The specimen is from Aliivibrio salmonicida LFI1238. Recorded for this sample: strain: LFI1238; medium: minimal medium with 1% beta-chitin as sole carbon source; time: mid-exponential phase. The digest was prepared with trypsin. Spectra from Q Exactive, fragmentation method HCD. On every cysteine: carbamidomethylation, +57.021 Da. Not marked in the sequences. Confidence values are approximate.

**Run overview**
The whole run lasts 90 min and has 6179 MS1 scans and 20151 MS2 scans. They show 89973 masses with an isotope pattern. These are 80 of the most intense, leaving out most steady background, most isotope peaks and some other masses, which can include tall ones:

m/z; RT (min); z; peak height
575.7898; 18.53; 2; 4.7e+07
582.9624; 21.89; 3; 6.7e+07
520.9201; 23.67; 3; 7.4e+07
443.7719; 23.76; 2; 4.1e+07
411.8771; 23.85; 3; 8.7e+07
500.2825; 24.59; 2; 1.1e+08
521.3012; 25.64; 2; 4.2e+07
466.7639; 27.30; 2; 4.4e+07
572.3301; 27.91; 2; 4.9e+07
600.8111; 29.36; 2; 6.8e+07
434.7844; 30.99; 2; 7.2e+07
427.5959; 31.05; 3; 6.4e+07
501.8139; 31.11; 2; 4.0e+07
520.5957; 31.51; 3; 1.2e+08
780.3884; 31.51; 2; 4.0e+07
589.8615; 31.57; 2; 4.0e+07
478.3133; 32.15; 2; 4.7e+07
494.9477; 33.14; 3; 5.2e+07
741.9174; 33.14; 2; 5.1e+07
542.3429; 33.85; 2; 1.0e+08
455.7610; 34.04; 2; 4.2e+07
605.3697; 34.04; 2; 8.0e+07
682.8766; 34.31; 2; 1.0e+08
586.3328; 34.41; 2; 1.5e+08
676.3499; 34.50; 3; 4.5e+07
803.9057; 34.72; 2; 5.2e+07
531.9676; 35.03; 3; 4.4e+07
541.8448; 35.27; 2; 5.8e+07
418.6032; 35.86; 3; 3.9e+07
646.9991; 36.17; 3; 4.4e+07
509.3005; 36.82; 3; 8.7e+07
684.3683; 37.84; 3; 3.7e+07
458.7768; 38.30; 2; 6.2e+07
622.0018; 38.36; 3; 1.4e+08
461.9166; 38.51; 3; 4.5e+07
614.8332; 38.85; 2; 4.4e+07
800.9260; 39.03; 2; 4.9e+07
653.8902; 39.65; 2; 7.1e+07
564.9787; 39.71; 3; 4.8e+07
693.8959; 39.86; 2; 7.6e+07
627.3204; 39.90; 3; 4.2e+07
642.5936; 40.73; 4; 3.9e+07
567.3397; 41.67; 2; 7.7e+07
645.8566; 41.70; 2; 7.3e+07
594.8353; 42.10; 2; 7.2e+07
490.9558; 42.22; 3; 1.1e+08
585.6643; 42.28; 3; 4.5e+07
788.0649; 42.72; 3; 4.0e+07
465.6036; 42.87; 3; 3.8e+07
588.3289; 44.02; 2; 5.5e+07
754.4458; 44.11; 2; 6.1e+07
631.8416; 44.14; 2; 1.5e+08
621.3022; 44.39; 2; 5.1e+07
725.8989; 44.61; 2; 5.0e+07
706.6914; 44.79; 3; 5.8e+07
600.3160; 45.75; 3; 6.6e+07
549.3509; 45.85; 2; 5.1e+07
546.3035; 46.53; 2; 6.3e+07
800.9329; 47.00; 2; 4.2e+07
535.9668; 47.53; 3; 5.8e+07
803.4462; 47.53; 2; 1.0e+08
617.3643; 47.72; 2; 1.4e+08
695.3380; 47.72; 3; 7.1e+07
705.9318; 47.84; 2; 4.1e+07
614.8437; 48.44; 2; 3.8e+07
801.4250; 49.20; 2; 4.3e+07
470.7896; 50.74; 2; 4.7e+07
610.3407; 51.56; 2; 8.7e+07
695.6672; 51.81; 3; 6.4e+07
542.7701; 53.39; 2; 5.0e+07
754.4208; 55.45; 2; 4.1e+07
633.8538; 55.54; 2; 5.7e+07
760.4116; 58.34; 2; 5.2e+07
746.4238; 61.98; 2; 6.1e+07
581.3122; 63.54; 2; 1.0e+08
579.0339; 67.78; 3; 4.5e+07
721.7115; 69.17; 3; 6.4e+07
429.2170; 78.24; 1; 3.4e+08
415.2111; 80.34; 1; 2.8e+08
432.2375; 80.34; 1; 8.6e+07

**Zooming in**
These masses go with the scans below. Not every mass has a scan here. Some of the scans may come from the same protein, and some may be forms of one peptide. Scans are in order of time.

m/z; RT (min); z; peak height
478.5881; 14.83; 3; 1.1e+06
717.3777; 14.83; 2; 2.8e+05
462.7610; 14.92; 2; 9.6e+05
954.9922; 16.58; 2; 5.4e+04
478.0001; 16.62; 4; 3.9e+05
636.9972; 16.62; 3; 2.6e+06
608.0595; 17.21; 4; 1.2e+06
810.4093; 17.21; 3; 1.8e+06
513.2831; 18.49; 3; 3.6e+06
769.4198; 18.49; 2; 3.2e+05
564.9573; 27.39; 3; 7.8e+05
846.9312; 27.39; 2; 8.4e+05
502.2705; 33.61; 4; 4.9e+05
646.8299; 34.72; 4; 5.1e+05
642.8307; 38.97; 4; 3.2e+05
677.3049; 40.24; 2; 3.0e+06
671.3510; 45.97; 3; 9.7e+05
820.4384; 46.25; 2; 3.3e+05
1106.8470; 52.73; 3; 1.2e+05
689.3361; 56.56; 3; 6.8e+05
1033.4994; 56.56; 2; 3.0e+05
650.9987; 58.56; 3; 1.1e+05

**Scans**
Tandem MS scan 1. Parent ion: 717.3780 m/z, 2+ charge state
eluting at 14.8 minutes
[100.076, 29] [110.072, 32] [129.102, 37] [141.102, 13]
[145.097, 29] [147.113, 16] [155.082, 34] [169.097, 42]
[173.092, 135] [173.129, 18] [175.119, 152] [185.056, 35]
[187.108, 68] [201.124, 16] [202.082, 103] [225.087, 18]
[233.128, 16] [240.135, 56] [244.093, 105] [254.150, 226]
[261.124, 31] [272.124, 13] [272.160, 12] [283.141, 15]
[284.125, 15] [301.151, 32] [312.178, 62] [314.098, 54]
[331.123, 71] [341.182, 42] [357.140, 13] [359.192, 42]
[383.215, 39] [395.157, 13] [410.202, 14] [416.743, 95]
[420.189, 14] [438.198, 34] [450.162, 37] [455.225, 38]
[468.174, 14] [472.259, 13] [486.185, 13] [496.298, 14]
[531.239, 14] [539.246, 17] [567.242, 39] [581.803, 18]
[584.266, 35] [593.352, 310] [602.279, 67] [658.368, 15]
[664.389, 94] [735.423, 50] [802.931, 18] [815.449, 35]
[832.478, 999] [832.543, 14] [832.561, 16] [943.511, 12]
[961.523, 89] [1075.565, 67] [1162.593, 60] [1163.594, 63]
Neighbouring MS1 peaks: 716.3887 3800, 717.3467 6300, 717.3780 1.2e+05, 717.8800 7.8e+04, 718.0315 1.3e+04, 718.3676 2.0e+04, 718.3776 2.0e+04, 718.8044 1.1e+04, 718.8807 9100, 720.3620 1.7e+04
Marked peaks: 175.119 [y1], 312.178 [y2], 383.215 [y3], 496.298 [y4], 593.352 [y5], 664.389 [y6], 735.423 [y7], 832.478 [y8], 416.743 [y8++], 961.523 [y9], 1075.565 [y10], 1162.593 [y11], 581.803 [y11++], 173.092 [b2], 272.160 [b3], 359.192 [b4], 602.279 [b6], 815.449 [y8-NH3], 943.511 [y9-H2O], 472.259 [y9-H2O++], 155.082 [b2-H2O], 254.150 [b3-H2O], 341.182 [b4-H2O], 455.225 [b5-H2O], 584.266 [b6-H2O], 145.097 [a2], 141.102 [int PA-CO], 169.097 [int PA], 173.129 [int TV-CO], 187.108 [int VS], 201.124 [int TV], 202.082 [int SN], 240.135 [int PAA], 244.093 [int NE], 283.141 [int VSN-H2O], 301.151 [int VSN], 331.123 [int SNE], 110.072 [H immonium], 1163.594 [y11 13C]
Possible peptides:
* ATVSNEPAAPLAHR - high

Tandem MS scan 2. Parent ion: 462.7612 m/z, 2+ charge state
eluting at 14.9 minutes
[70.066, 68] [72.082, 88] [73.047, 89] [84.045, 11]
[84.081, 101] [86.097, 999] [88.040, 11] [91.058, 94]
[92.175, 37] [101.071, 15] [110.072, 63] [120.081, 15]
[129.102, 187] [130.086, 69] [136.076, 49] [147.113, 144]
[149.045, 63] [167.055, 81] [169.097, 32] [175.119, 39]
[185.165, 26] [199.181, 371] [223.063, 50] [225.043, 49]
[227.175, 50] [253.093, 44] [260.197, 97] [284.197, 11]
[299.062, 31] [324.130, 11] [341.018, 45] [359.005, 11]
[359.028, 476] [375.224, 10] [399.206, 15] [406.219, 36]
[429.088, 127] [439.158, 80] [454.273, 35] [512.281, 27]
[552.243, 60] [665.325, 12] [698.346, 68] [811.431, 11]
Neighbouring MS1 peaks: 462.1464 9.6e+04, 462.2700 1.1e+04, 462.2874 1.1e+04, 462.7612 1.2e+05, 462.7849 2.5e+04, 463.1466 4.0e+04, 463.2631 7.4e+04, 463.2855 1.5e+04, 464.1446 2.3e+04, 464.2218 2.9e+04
Marked peaks: 147.113 [y1], 260.197 [y2], 375.224 [y3], 512.281 [y4], 698.346 [y6], 811.431 [y7], 406.219 [y7++], 227.175 [b2], 284.197 [b3], 665.325 [b6], 129.102 [y1-H2O], 130.086 [y1-NH3], 199.181 [a2], 253.093 [int HD], 324.130 [int GEH], 439.158 [int GEHD], 84.045 [E-H2O immonium], 84.081 [K-NH3 immonium], 86.097 [L/I immonium], 88.040 [D immonium], 110.072 [H immonium]
Possible peptides:
* LLGEHDIK - high

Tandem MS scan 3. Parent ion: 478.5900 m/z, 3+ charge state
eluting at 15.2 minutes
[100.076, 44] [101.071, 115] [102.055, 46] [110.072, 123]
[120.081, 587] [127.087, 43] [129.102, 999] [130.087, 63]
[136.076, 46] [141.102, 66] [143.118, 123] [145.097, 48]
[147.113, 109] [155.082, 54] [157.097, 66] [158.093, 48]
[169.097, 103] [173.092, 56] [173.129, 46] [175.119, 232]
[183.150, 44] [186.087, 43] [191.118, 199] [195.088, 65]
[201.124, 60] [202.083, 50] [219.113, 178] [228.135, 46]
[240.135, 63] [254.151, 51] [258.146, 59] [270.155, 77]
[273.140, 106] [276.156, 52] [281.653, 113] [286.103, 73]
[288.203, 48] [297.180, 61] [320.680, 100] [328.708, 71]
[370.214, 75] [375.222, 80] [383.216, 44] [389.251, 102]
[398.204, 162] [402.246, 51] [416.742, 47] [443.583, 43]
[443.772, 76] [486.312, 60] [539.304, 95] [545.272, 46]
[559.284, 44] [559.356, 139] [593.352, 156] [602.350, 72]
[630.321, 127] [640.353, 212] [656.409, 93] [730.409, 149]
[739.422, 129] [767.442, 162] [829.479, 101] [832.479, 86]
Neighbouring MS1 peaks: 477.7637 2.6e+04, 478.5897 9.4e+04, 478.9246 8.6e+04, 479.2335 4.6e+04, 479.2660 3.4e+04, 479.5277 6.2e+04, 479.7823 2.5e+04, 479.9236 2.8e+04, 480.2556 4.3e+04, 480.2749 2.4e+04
The same neutral mass as scan 1, in a different charge state and at about the same time. The peaks in common include scan 1's b2, y1, y3, y5, y8 and y8++.
Marked peaks: 175.119 [y1], 383.216 [y3], 593.352 [y5], 297.180 [y5++], 832.479 [y8], 416.742 [y8++], 173.092 [b2], 630.321 [b13++], 158.093 [y1-NH3], 155.082 [b2-H2O], 254.151 [b3-H2O], 145.097 [a2], 102.055 [E immonium], 110.072 [H immonium]
Possible peptides:
* ATVSNEPAAPLAHR - fairly high

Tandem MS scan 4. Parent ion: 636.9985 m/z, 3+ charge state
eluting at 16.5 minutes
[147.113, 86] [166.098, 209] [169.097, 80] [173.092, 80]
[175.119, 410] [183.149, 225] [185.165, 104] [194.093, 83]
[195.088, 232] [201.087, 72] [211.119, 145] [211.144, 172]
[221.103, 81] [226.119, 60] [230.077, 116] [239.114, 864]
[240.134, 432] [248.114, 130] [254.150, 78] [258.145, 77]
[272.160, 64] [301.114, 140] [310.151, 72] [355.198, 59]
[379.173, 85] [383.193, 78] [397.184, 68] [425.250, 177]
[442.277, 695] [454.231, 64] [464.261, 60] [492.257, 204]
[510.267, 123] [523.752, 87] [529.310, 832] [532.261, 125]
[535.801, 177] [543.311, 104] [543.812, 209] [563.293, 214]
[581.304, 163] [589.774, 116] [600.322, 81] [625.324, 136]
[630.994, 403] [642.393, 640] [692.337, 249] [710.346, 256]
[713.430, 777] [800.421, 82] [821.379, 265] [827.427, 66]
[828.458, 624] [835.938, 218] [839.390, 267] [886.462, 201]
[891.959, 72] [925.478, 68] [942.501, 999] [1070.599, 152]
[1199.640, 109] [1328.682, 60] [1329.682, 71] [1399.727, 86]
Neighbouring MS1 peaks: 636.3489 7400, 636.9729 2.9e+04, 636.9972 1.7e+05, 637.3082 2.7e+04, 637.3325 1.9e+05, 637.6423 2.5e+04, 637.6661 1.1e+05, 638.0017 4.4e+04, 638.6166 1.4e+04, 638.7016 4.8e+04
Marked peaks: 175.119 [y1], 442.277 [y4], 529.310 [y5], 642.393 [y6], 713.430 [y7], 828.458 [y8], 942.501 [y9], 1070.599 [y10], 535.801 [y10++], 1199.640 [y11], 600.322 [y11++], 1328.682 [y12], 1399.727 [y13], 800.421 [y15++], 835.938 [y16++], 886.462 [y17++], 239.114 [b2], 310.151 [b3], 397.184 [b4], 510.267 [b5], 581.304 [b6], 710.346 [b7], 839.390 [b8], 425.250 [y4-NH3], 925.478 [y9-NH3], 827.427 [y16-NH3++], 221.103 [b2-H2O], 379.173 [b4-H2O], 492.257 [b5-H2O], 563.293 [b6-H2O], 692.337 [b7-H2O], 821.379 [b8-H2O], 532.261 [b10-H2O++], 589.774 [b11-H2O++], 211.119 [a2], 630.994 [parent-H2O+++], 169.097 [int PA], 173.092 [int TA], 201.087 [int AE], 230.077 [int ND], 240.134 [int EK-H2O], 254.150 [int ASL-H2O], 258.145 [int EK], 272.160 [int ASL], 301.114 [int NDA], 355.198 [int SPAV], 1329.682 [y12 13C]
Possible peptides:
* HTASLAEEKNDALSPAVR - high

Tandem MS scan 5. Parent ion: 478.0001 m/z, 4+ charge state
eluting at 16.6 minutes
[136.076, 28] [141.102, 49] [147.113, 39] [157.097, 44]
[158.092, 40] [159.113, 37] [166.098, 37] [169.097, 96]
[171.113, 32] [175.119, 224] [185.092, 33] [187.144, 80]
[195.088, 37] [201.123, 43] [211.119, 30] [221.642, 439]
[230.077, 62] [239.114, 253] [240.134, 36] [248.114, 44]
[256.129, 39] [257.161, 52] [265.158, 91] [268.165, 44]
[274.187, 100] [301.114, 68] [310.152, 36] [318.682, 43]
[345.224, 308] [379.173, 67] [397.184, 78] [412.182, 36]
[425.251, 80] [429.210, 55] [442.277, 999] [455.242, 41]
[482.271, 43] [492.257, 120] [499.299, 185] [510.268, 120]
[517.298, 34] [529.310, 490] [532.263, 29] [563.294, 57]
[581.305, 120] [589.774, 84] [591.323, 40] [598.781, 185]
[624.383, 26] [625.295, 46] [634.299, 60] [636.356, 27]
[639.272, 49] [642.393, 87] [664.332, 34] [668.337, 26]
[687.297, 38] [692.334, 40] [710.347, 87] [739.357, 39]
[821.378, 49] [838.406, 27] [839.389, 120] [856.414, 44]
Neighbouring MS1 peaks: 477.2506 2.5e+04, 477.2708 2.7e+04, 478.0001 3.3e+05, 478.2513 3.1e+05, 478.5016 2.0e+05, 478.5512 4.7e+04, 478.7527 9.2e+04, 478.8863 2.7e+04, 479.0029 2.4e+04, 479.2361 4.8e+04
Same neutral mass as scan 4, at another charge and at about the same time. Recurring here: that scan's b5, b6, b7, b8, y1, y4, y5 and y6.
Marked peaks: 175.119 [y1], 274.187 [y2], 345.224 [y3], 442.277 [y4], 221.642 [y4++], 529.310 [y5], 265.158 [y5++], 642.393 [y6], 239.114 [b2], 310.152 [b3], 397.184 [b4], 510.268 [b5], 581.305 [b6], 710.347 [b7], 839.389 [b8], 598.781 [b11++], 634.299 [b12++], 158.092 [y1-NH3], 257.161 [y2-NH3], 425.251 [y4-NH3], 624.383 [y6-H2O], 379.173 [b4-H2O], 492.257 [b5-H2O], 563.294 [b6-H2O], 692.334 [b7-H2O], 821.378 [b8-H2O], 532.263 [b10-H2O++], 589.774 [b11-H2O++], 625.295 [b12-H2O++], 211.119 [a2], 482.271 [a5], 141.102 [int PA-CO], 157.097 [int SP-CO], 169.097 [int PA], 171.113 [int AV], 185.092 [int SP], 201.123 [int SL], 230.077 [int ND], 256.129 [int SPA], 268.165 [int PAV], 301.114 [int NDA], 429.210 [int KNDA]
Possible peptides:
* HTASLAEEKNDALSPAVR - high

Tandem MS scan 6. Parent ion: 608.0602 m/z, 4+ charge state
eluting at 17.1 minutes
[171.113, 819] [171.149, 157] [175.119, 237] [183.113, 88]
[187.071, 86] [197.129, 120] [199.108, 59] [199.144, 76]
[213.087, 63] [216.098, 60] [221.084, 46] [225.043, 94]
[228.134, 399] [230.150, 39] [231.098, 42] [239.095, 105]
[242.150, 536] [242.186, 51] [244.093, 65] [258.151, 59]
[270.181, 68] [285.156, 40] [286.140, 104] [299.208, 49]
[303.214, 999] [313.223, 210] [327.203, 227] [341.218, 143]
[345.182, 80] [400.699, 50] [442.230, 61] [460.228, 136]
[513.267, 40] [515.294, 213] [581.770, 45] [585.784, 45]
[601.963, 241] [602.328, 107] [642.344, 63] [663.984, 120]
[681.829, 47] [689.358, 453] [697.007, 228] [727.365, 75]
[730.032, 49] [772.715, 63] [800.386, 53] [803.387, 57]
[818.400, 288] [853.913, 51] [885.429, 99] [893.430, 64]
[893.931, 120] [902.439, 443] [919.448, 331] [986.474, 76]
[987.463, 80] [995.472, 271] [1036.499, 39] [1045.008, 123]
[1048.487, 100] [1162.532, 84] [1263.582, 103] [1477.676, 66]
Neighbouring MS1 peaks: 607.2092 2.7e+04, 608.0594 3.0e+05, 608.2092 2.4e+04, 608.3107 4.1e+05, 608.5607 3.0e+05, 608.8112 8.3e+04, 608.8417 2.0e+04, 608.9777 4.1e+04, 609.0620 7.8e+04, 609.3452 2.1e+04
Marked peaks: 175.119 [y1], 303.214 [y2], 515.294 [y4], 258.151 [y4++], 602.328 [y5], 689.358 [y6], 345.182 [y6++], 818.400 [y7], 919.448 [y8], 460.228 [y8++], 1048.487 [y9], 1162.532 [y10], 581.770 [y10++], 1263.582 [y11], 681.829 [y12++], 1477.676 [y13], 803.387 [y14++], 853.913 [y15++], 902.439 [y16++], 601.963 [y16+++], 995.472 [y18++], 663.984 [y18+++], 1045.008 [y19++], 697.007 [y19+++], 730.032 [y20+++], 772.715 [y22+++], 171.113 [b2], 242.150 [b3], 341.218 [b4], 800.386 [y7-H2O], 400.699 [y7-H2O++], 893.430 [y16-H2O++], 893.931 [y16-NH3++], 986.474 [y18-H2O++], 1036.499 [y19-NH3++], 313.223 [a4], 171.149 [int VV-CO], 187.071 [int GE], 199.108 [int PT], 199.144 [int VV], 213.087 [int PD], 216.098 [int TN], 228.134 [int GAV], 230.150 [int TK], 231.098 [int ET], 244.093 [int NE], 270.181 [int AVV], 286.140 [int VGE], 327.203 [int PTK], 442.230 [int PTKD], 642.344 [int PTKDVT]
Possible peptides:
* LGAVVGEPTKDVTNETESSPDKR - high

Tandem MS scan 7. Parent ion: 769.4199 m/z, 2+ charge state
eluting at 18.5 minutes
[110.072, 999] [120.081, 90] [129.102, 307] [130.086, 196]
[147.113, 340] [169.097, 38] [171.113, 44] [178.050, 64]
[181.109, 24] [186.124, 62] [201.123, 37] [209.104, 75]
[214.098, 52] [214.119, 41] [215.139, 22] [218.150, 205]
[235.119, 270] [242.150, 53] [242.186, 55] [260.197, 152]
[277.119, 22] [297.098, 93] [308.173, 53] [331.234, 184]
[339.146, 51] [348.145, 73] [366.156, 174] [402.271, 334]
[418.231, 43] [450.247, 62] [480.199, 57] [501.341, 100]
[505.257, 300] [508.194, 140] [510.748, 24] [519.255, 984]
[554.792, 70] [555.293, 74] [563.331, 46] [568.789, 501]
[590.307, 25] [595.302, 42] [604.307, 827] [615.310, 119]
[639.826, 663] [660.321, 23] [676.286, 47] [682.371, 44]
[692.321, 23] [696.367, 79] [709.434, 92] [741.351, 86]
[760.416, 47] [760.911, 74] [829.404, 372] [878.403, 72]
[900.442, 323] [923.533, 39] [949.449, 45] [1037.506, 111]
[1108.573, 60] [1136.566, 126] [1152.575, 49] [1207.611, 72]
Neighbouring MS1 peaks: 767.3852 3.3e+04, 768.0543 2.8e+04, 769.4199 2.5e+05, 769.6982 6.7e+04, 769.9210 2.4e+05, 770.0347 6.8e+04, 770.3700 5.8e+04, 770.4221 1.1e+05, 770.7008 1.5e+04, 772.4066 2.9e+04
Marked peaks: 147.113 [y1], 260.197 [y2], 331.234 [y3], 402.271 [y4], 501.341 [y5], 709.434 [y7], 923.533 [y9], 215.139 [b2], 615.310 [b5], 829.404 [b7], 900.442 [b8], 1037.506 [b9], 519.255 [b9++], 1136.566 [b10], 568.789 [b10++], 1207.611 [b11], 604.307 [b11++], 639.826 [b12++], 696.367 [b13++], 129.102 [y1-H2O], 130.086 [y1-NH3], 242.186 [y2-H2O], 595.302 [b11-H2O++], 1108.573 [a10], 760.416 [parent-H2O++], 760.911 [parent-NH3++], 171.113 [int VA], 181.109 [int AH-CO], 209.104 [int AH], 242.150 [int VAA], 308.173 [int AHV], 110.072 [H immonium]
Possible peptides:
* ITREDVDAHVAALK - high

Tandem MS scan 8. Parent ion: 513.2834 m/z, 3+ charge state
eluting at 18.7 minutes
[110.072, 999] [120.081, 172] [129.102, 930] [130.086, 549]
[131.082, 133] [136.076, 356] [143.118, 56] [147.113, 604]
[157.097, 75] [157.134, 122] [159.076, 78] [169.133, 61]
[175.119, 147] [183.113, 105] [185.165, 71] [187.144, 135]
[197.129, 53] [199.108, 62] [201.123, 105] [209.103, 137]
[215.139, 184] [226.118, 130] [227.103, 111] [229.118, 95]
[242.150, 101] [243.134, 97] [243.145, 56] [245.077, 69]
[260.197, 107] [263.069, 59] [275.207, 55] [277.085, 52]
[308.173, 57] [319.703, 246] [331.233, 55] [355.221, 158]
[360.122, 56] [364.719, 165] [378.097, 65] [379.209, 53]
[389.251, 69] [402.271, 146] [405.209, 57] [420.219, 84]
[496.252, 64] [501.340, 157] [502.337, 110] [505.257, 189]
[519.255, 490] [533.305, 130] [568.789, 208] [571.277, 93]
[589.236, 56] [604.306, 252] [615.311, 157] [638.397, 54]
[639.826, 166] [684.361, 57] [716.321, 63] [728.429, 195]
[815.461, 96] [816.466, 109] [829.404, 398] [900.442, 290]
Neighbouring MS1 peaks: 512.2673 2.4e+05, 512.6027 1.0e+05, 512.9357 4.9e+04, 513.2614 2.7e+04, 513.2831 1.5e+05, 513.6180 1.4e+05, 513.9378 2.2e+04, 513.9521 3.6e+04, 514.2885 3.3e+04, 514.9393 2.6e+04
The same neutral mass as scan 7, in a different charge state and at about the same time. The peaks in common include that scan's b10++, b11++, b12++, y1, y2, y3, y4 and y5.
Marked peaks: 147.113 [y1], 260.197 [y2], 331.233 [y3], 402.271 [y4], 501.340 [y5], 638.397 [y6], 319.703 [y6++], 355.221 [y7++], 215.139 [b2], 615.311 [b5], 829.404 [b7], 900.442 [b8], 519.255 [b9++], 568.789 [b10++], 604.306 [b11++], 639.826 [b12++], 129.102 [y1-H2O], 130.086 [y1-NH3], 197.129 [b2-H2O], 187.144 [a2], 209.103 [int AH], 242.150 [int VAA], 245.077 [int ED], 308.173 [int AHV], 379.209 [int AHVA], 110.072 [H immonium]
Possible peptides:
* ITREDVDAHVAALK - high
Likely co-fragmented peptide: LDEM(+15.99)TLSPELNKK [z=3] - 229.118 [b2], 275.207 [y2], 389.251 [y3], 502.337 [y4], 728.429 [y6], 815.461 [y7]

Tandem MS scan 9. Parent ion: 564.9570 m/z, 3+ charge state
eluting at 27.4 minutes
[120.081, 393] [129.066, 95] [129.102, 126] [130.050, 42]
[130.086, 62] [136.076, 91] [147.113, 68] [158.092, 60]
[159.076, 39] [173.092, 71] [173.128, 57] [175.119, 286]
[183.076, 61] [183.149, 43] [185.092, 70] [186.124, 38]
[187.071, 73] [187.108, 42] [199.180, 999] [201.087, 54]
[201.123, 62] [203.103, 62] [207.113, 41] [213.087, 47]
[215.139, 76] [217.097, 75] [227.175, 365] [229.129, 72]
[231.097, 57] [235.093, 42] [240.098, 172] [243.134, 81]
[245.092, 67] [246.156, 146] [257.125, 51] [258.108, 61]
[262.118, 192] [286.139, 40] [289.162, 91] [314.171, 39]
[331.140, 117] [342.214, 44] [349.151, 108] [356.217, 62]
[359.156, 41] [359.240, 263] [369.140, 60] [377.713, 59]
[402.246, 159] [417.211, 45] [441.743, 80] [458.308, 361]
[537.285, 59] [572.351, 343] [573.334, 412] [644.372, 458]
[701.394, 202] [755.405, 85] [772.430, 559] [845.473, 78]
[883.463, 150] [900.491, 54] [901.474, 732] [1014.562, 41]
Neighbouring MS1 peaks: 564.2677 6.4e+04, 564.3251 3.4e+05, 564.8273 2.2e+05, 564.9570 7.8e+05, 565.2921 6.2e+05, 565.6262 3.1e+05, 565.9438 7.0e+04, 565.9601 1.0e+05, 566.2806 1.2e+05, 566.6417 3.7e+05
Marked peaks: 175.119 [y1], 246.156 [y2], 359.240 [y3], 458.308 [y4], 573.334 [y5], 644.372 [y6], 772.430 [y7], 900.491 [y8], 262.118 [b2], 349.151 [b3], 158.092 [y1-NH3], 229.129 [y2-NH3], 342.214 [y3-NH3], 755.405 [y7-NH3], 377.713 [y7-H2O++], 883.463 [y8-NH3], 441.743 [y8-H2O++], 245.092 [b2-NH3], 331.140 [b3-H2O], 159.076 [int AD-CO], 173.128 [int SL-CO], 185.092 [int TT-H2O], 187.071 [int AD], 201.123 [int SL], 203.103 [int TT], 213.087 [int TE-H2O], 215.139 [int LT], 231.097 [int TE], 240.098 [int EQ-H2O], 257.125 [int QQ], 258.108 [int EQ], 286.139 [int ADV], 359.156 [int TEQ], 120.081 [F immonium]
Possible peptides:
* FNSLTTEQQADVIAR - high
Likely co-fragmented peptide: LIEAEGIINR [z=2] - 227.175 [b2], 289.162 [y2], 356.217 [b3], 402.246 [y3], 572.351 [y5], 701.394 [y6], 901.474 [y8], 1014.562 [y9]

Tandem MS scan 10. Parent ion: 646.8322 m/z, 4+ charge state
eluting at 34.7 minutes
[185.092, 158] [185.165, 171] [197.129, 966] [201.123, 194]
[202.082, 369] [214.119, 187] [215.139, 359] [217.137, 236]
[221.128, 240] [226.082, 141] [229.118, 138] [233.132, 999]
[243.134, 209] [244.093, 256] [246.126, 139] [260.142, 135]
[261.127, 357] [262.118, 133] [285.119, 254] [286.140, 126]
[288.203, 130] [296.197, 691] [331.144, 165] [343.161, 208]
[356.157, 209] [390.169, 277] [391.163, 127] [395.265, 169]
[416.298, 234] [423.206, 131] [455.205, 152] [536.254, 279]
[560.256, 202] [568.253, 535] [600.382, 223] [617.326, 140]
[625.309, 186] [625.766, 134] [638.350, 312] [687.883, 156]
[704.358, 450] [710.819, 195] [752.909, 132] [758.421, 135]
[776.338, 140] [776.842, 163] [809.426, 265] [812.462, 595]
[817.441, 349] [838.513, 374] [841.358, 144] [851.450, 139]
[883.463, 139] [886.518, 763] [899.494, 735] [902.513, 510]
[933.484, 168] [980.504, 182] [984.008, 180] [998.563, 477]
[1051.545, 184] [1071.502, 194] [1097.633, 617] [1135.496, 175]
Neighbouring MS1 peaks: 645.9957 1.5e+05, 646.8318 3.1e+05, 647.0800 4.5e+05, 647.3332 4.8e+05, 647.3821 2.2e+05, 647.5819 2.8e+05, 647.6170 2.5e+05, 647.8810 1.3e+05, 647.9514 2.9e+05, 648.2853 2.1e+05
Marked peaks: 416.298 [y3], 902.513 [y7], 638.350 [y10++], 687.883 [y11++], 809.426 [y13++], 933.484 [y15++], 984.008 [y16++], 202.082 [b2], 838.513 [y7-CH4SO], 285.119 [b3-H2O], 356.157 [b4-H2O]
Possible peptides:
* NSTAMLTTFNEVNMKPIM(+15.99)ELRK - low
* NSTAMLTTFNEVNM(+15.99)KPIMELRK - low

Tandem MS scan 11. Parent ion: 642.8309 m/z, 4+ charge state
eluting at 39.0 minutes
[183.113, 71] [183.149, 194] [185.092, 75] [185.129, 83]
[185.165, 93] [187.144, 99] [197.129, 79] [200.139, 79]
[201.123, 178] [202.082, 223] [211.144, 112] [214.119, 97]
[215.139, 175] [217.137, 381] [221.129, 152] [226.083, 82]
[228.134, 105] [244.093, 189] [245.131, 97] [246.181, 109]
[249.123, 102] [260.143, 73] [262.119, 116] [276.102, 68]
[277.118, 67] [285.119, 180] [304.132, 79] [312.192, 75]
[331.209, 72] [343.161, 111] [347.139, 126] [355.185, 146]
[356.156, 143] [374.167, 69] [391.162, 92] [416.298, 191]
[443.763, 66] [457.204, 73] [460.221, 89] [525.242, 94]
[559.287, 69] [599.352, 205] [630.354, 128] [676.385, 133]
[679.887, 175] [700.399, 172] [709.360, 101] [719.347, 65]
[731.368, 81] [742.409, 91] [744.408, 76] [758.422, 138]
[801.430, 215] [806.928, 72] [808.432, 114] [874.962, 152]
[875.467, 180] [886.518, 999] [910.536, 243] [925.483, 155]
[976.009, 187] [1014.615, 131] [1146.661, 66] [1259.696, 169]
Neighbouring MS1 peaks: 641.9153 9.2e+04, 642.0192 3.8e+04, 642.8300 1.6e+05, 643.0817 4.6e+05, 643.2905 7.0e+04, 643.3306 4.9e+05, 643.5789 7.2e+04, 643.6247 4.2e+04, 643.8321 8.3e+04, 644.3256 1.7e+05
Marked peaks: 416.298 [y3], 676.385 [y5], 886.518 [y7], 443.763 [y7++], 1014.615 [y8], 1259.696 [y10], 630.354 [y10++], 679.887 [y11++], 744.408 [y12++], 801.430 [y13++], 874.962 [y14++], 925.483 [y15++], 976.009 [y16++], 202.082 [b2], 374.167 [b4], 200.139 [y3-NH3++], 285.119 [b3-H2O], 356.156 [b4-H2O], 183.149 [int PI-CO], 187.144 [int LT-CO], 197.129 [int LT-H2O], 211.144 [int PI], 214.119 [int VN], 215.139 [int LT], 217.137 [int ML-CO], 221.129 [int TF-CO], 226.083 [int NE-H2O], 244.093 [int NE], 245.131 [int ML], 249.123 [int TF], 260.143 [int MK], 262.119 [int FN], 304.132 [int TAM], 343.161 [int NEV], 391.162 [int FNE], 457.204 [int NEVN], 875.467 [y14++ 13C]
Possible peptides:
* NSTAMLTTFNEVNMKPIMELRK - high

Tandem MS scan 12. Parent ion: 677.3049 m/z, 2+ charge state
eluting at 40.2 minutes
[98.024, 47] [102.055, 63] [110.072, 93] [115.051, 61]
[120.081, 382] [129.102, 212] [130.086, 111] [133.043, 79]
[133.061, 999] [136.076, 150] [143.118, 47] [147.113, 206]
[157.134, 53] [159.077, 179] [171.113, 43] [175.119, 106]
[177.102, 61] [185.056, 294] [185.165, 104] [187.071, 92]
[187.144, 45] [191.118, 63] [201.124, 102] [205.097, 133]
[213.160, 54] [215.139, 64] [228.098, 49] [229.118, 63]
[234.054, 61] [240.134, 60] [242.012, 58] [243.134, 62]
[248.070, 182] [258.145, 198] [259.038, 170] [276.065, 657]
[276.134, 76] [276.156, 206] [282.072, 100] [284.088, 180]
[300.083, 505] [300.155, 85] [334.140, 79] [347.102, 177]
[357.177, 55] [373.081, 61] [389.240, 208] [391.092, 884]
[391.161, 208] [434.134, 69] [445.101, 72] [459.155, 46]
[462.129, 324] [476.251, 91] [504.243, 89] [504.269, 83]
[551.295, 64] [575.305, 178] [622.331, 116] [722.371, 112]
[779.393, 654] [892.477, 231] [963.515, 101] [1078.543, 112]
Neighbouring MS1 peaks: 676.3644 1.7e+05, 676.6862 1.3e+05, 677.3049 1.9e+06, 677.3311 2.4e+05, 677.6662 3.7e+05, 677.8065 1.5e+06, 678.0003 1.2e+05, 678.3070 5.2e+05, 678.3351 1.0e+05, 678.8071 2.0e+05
Marked peaks: 147.113 [y1], 276.156 [y2], 389.240 [y3], 504.269 [y4], 575.305 [y5], 722.371 [y6], 779.393 [y7], 892.477 [y8], 963.515 [y9], 1078.543 [y10], 276.065 [b2], 391.092 [b3], 462.129 [b4], 129.102 [y1-H2O], 130.086 [y1-NH3], 258.145 [y2-H2O], 373.081 [b3-H2O], 248.070 [a2], 434.134 [a4], 143.118 [int LG-CO], 159.077 [int DA-CO], 171.113 [int LG], 177.102 [int GF-CO], 187.071 [int DA], 201.124 [int DI-CO], 205.097 [int GF], 215.139 [int IE-CO], 229.118 [int DI], 243.134 [int IE], 276.134 [int GFA], 300.155 [int DAL], 334.140 [int FAD], 347.102 [int CDA], 357.177 [int DALG], 391.161 [int GFAD], 102.055 [E immonium], 120.081 [F immonium], 133.043 [C(cam) immonium]
Possible peptides:
* DCDALGFADIEK - high

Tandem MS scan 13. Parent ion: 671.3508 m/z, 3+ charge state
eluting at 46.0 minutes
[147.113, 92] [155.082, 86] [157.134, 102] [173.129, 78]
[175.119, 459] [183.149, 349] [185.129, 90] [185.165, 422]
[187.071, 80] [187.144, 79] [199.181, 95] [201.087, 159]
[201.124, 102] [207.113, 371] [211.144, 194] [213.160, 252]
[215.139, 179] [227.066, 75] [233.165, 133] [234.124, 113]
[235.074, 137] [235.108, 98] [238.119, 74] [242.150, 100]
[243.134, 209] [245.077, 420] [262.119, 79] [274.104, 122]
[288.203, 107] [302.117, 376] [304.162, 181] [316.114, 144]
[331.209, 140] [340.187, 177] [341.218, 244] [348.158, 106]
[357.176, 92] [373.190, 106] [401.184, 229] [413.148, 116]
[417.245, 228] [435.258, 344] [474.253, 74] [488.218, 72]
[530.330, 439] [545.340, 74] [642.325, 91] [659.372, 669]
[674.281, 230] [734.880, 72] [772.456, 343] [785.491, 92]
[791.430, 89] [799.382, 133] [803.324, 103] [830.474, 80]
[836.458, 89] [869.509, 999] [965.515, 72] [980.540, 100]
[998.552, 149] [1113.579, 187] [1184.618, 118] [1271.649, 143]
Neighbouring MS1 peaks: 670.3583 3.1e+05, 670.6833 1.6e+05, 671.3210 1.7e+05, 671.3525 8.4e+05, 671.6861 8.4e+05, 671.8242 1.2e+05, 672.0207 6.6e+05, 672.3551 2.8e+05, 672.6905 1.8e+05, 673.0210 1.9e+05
Marked peaks: 175.119 [y1], 304.162 [y2], 417.245 [y3], 530.330 [y4], 659.372 [y5], 772.456 [y6], 869.509 [y7], 435.258 [y7++], 998.552 [y8], 1113.579 [y9], 1184.618 [y10], 1271.649 [y11], 213.160 [b2], 341.218 [b3], 642.325 [b6], 980.540 [y8-H2O], 185.165 [a2], 155.082 [int PG], 183.149 [int PL-CO], 187.071 [int AD], 211.144 [int PL], 215.139 [int LE-CO], 227.066 [int DE-H2O], 242.150 [int IQ], 243.134 [int LE], 245.077 [int DE], 274.104 [int SAD], 302.117 [int PGM(+15.99)], 316.114 [int ADE], 340.187 [int EPL], 401.184 [int PGM(+15.99)V], 488.218 [int PGM(+15.99)VS]
Possible peptides:
* VIQPGM(+15.99)VSADEPLELIER - high

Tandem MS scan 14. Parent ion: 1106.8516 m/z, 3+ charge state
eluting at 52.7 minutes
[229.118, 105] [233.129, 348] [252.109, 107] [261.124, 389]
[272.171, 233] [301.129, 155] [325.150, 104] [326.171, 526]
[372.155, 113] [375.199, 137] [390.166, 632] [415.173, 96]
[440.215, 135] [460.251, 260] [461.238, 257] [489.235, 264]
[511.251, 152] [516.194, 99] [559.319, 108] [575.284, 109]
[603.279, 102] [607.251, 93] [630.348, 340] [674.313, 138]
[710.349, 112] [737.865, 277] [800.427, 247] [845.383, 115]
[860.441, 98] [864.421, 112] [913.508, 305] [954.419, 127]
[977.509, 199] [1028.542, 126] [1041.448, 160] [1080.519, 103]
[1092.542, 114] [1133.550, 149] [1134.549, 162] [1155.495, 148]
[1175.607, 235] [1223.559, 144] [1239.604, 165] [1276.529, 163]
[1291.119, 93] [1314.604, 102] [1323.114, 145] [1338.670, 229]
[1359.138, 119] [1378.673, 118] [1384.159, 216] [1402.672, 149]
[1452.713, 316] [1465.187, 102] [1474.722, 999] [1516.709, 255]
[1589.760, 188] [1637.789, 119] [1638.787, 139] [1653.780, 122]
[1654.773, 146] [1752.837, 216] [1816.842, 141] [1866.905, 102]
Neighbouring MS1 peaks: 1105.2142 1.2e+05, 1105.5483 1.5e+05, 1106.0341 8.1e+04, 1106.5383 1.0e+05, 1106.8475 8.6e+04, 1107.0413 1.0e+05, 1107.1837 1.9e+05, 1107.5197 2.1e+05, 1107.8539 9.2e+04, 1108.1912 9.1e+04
Marked peaks: 272.171 [y2], 460.251 [y4], 559.319 [y5], 864.421 [y8], 977.509 [y9], 1092.542 [y10], 1239.604 [y11], 1402.672 [y12], 1516.709 [y13], 1653.780 [y14], 1816.842 [y15], 1323.114 [y23++], 1465.187 [y26++], 261.124 [b2], 390.166 [b3], 489.235 [b4], 603.279 [b5], 674.313 [b6], 1276.529 [b12], 800.427 [y8-CH4SO], 913.508 [y9-CH4SO], 1028.542 [y10-CH4SO], 1175.607 [y11-CH4SO], 1338.670 [y12-CH4SO], 1452.713 [y13-CH4SO], 1589.760 [y14-CH4SO], 1752.837 [y15-CH4SO], 1291.119 [y23-CH4SO++], 1314.604 [y23-NH3++], 372.155 [b3-H2O], 233.129 [a2], 461.238 [a4], 575.284 [a5], 326.171 [int PEV], 415.173 [int YHN], 440.215 [int PEVN], 511.251 [int PEVNA], 1654.773 [y14 13C]
Possible peptides:
* YPEVNASIDGDDIIYHNYFDISM(+15.99)AVSTPR - high

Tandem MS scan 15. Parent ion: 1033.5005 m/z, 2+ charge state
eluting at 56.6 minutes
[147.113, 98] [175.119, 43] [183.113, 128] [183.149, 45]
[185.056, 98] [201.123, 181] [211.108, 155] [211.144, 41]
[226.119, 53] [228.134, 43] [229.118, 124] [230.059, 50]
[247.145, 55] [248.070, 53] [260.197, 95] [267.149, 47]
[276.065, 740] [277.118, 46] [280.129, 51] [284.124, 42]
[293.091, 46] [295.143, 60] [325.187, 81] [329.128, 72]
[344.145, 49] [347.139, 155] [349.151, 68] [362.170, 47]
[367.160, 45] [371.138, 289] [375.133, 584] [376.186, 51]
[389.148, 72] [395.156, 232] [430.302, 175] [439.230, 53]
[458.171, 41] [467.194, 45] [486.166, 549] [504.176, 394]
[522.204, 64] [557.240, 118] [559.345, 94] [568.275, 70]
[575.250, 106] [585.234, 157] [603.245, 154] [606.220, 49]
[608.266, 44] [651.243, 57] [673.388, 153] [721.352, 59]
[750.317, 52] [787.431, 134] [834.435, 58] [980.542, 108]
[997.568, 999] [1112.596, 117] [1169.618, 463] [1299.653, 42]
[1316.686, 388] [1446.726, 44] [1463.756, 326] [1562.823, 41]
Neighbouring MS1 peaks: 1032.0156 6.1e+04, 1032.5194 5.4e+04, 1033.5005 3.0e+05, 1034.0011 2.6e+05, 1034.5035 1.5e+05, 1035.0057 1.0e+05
Marked peaks: 147.113 [y1], 260.197 [y2], 430.302 [y4], 559.345 [y5], 673.388 [y6], 787.431 [y7], 997.568 [y9], 1112.596 [y10], 1169.618 [y11], 1316.686 [y12], 1463.756 [y13], 1562.823 [y14], 229.118 [b2], 389.148 [b3], 504.176 [b4], 603.245 [b5], 750.317 [b6], 980.542 [y9-NH3], 1299.653 [y12-NH3], 1446.726 [y13-NH3], 211.108 [b2-H2O], 371.138 [b3-H2O], 486.166 [b4-H2O], 585.234 [b5-H2O], 201.123 [a2], 575.250 [a5], 183.149 [int PL-CO], 211.144 [int PL], 228.134 [int LN], 247.145 [int VF], 248.070 [int CD-CO], 267.149 [int FF-CO], 276.065 [int CD], 295.143 [int FF], 325.187 [int PLN], 362.170 [int DVF], 375.133 [int VCD], 439.230 [int PLNN], 467.194 [int FFGD], 522.204 [int CDVF], 568.275 [int PLNNE]
Possible peptides:
* EVCDVFFGDPLNNEGLLK - high

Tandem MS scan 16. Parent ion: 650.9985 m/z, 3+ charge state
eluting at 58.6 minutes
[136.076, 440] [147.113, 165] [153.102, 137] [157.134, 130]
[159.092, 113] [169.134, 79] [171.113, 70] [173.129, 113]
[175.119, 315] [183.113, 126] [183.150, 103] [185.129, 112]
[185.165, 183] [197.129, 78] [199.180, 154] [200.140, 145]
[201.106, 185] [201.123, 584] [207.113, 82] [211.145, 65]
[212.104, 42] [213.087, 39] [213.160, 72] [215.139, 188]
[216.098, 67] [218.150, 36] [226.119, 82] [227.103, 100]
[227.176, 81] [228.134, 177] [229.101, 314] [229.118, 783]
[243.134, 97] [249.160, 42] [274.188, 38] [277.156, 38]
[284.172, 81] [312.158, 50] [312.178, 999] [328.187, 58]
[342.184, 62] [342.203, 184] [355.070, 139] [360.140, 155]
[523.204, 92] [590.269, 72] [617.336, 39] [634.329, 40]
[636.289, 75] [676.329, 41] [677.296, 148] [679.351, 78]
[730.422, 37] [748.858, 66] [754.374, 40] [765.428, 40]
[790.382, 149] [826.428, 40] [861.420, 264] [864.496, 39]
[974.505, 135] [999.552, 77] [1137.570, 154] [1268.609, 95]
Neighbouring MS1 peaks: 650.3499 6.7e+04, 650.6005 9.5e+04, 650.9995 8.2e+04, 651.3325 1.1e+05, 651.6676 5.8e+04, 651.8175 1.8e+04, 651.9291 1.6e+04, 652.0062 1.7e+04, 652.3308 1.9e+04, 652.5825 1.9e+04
Marked peaks: 175.119 [y1], 312.178 [y2], 590.269 [y4], 677.296 [y5], 790.382 [y6], 861.420 [y7], 974.505 [y8], 1137.570 [y9], 1268.609 [y10], 748.858 [y12++], 229.118 [b2], 342.203 [b3], 201.123 [a2], 157.134 [int LA-CO], 183.150 [int LP-CO], 185.129 [int LA], 199.180 [int IL-CO], 201.106 [int PM-CO], 211.145 [int LP], 215.139 [int EI-CO], 227.176 [int IL], 229.101 [int PM], 243.134 [int EI], 249.160 [int YL-CO], 277.156 [int YL], 342.184 [int LPM], 360.140 [int PMM], 523.204 [int PMMY], 636.289 [int PMMYL], 136.076 [Y immonium]
Possible peptides:
* VEILPMMYLALSYDHR - high

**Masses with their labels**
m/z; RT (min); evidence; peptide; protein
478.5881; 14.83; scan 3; ATVSNEPAAPLAHR; sucB
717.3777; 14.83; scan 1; ATVSNEPAAPLAHR; sucB
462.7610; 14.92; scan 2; LLGEHDIK; sucB
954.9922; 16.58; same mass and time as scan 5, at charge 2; HTASLAEEKNDALSPAVR; sucB
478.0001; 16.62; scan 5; HTASLAEEKNDALSPAVR; sucB
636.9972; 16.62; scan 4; HTASLAEEKNDALSPAVR; sucB
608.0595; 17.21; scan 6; LGAVVGEPTKDVTNETESSPDKR; sucB
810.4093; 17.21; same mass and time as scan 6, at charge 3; LGAVVGEPTKDVTNETESSPDKR; sucB
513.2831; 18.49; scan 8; ITREDVDAHVAALK; sucB
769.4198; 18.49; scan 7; ITREDVDAHVAALK; sucB
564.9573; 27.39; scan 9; FNSLTTEQQADVIAR; pflB
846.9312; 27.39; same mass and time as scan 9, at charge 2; FNSLTTEQQADVIAR; pflB
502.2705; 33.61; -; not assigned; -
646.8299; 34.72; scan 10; NSTAMLTTFNEVNMKPIM(+15.99)ELRK (site uncertain); sucB
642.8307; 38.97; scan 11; NSTAMLTTFNEVNMKPIMELRK; sucB
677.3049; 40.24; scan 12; DCDALGFADIEK; sucB
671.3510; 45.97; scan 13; VIQPGM(+15.99)VSADEPLELIER; MOSC domain-containing protein (B6EL70)
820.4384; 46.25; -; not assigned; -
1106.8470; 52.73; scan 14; YPEVNASIDGDDIIYHNYFDISM(+15.99)AVSTPR; sucB
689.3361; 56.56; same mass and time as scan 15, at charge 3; EVCDVFFGDPLNNEGLLK; MOSC domain-containing protein (B6EL70)
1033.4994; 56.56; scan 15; EVCDVFFGDPLNNEGLLK; MOSC domain-containing protein (B6EL70)
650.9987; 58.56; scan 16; VEILPMMYLALSYDHR; sucB

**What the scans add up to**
- Scans 1, 2, 3, 4, 5, 6, 7, 8, 10, 11, 12, 14 and 16: 9 peptides of Dihydrolipoyllysine-residue succinyltransferase component of 2-oxoglutarate dehydrogenase complex (sucB, B6EHV5). These scans cover residues 78-118, 120-127, 140-153, 159-172, 195-216, 247-275, 284-295 and 360-375 of its 403 residues.
- Scans 13 and 15: 2 peptides of MOSC domain-containing protein (VSAL_I1485, B6EL70). These scans cover residues 148-165 and 174-191 of its 232 residues.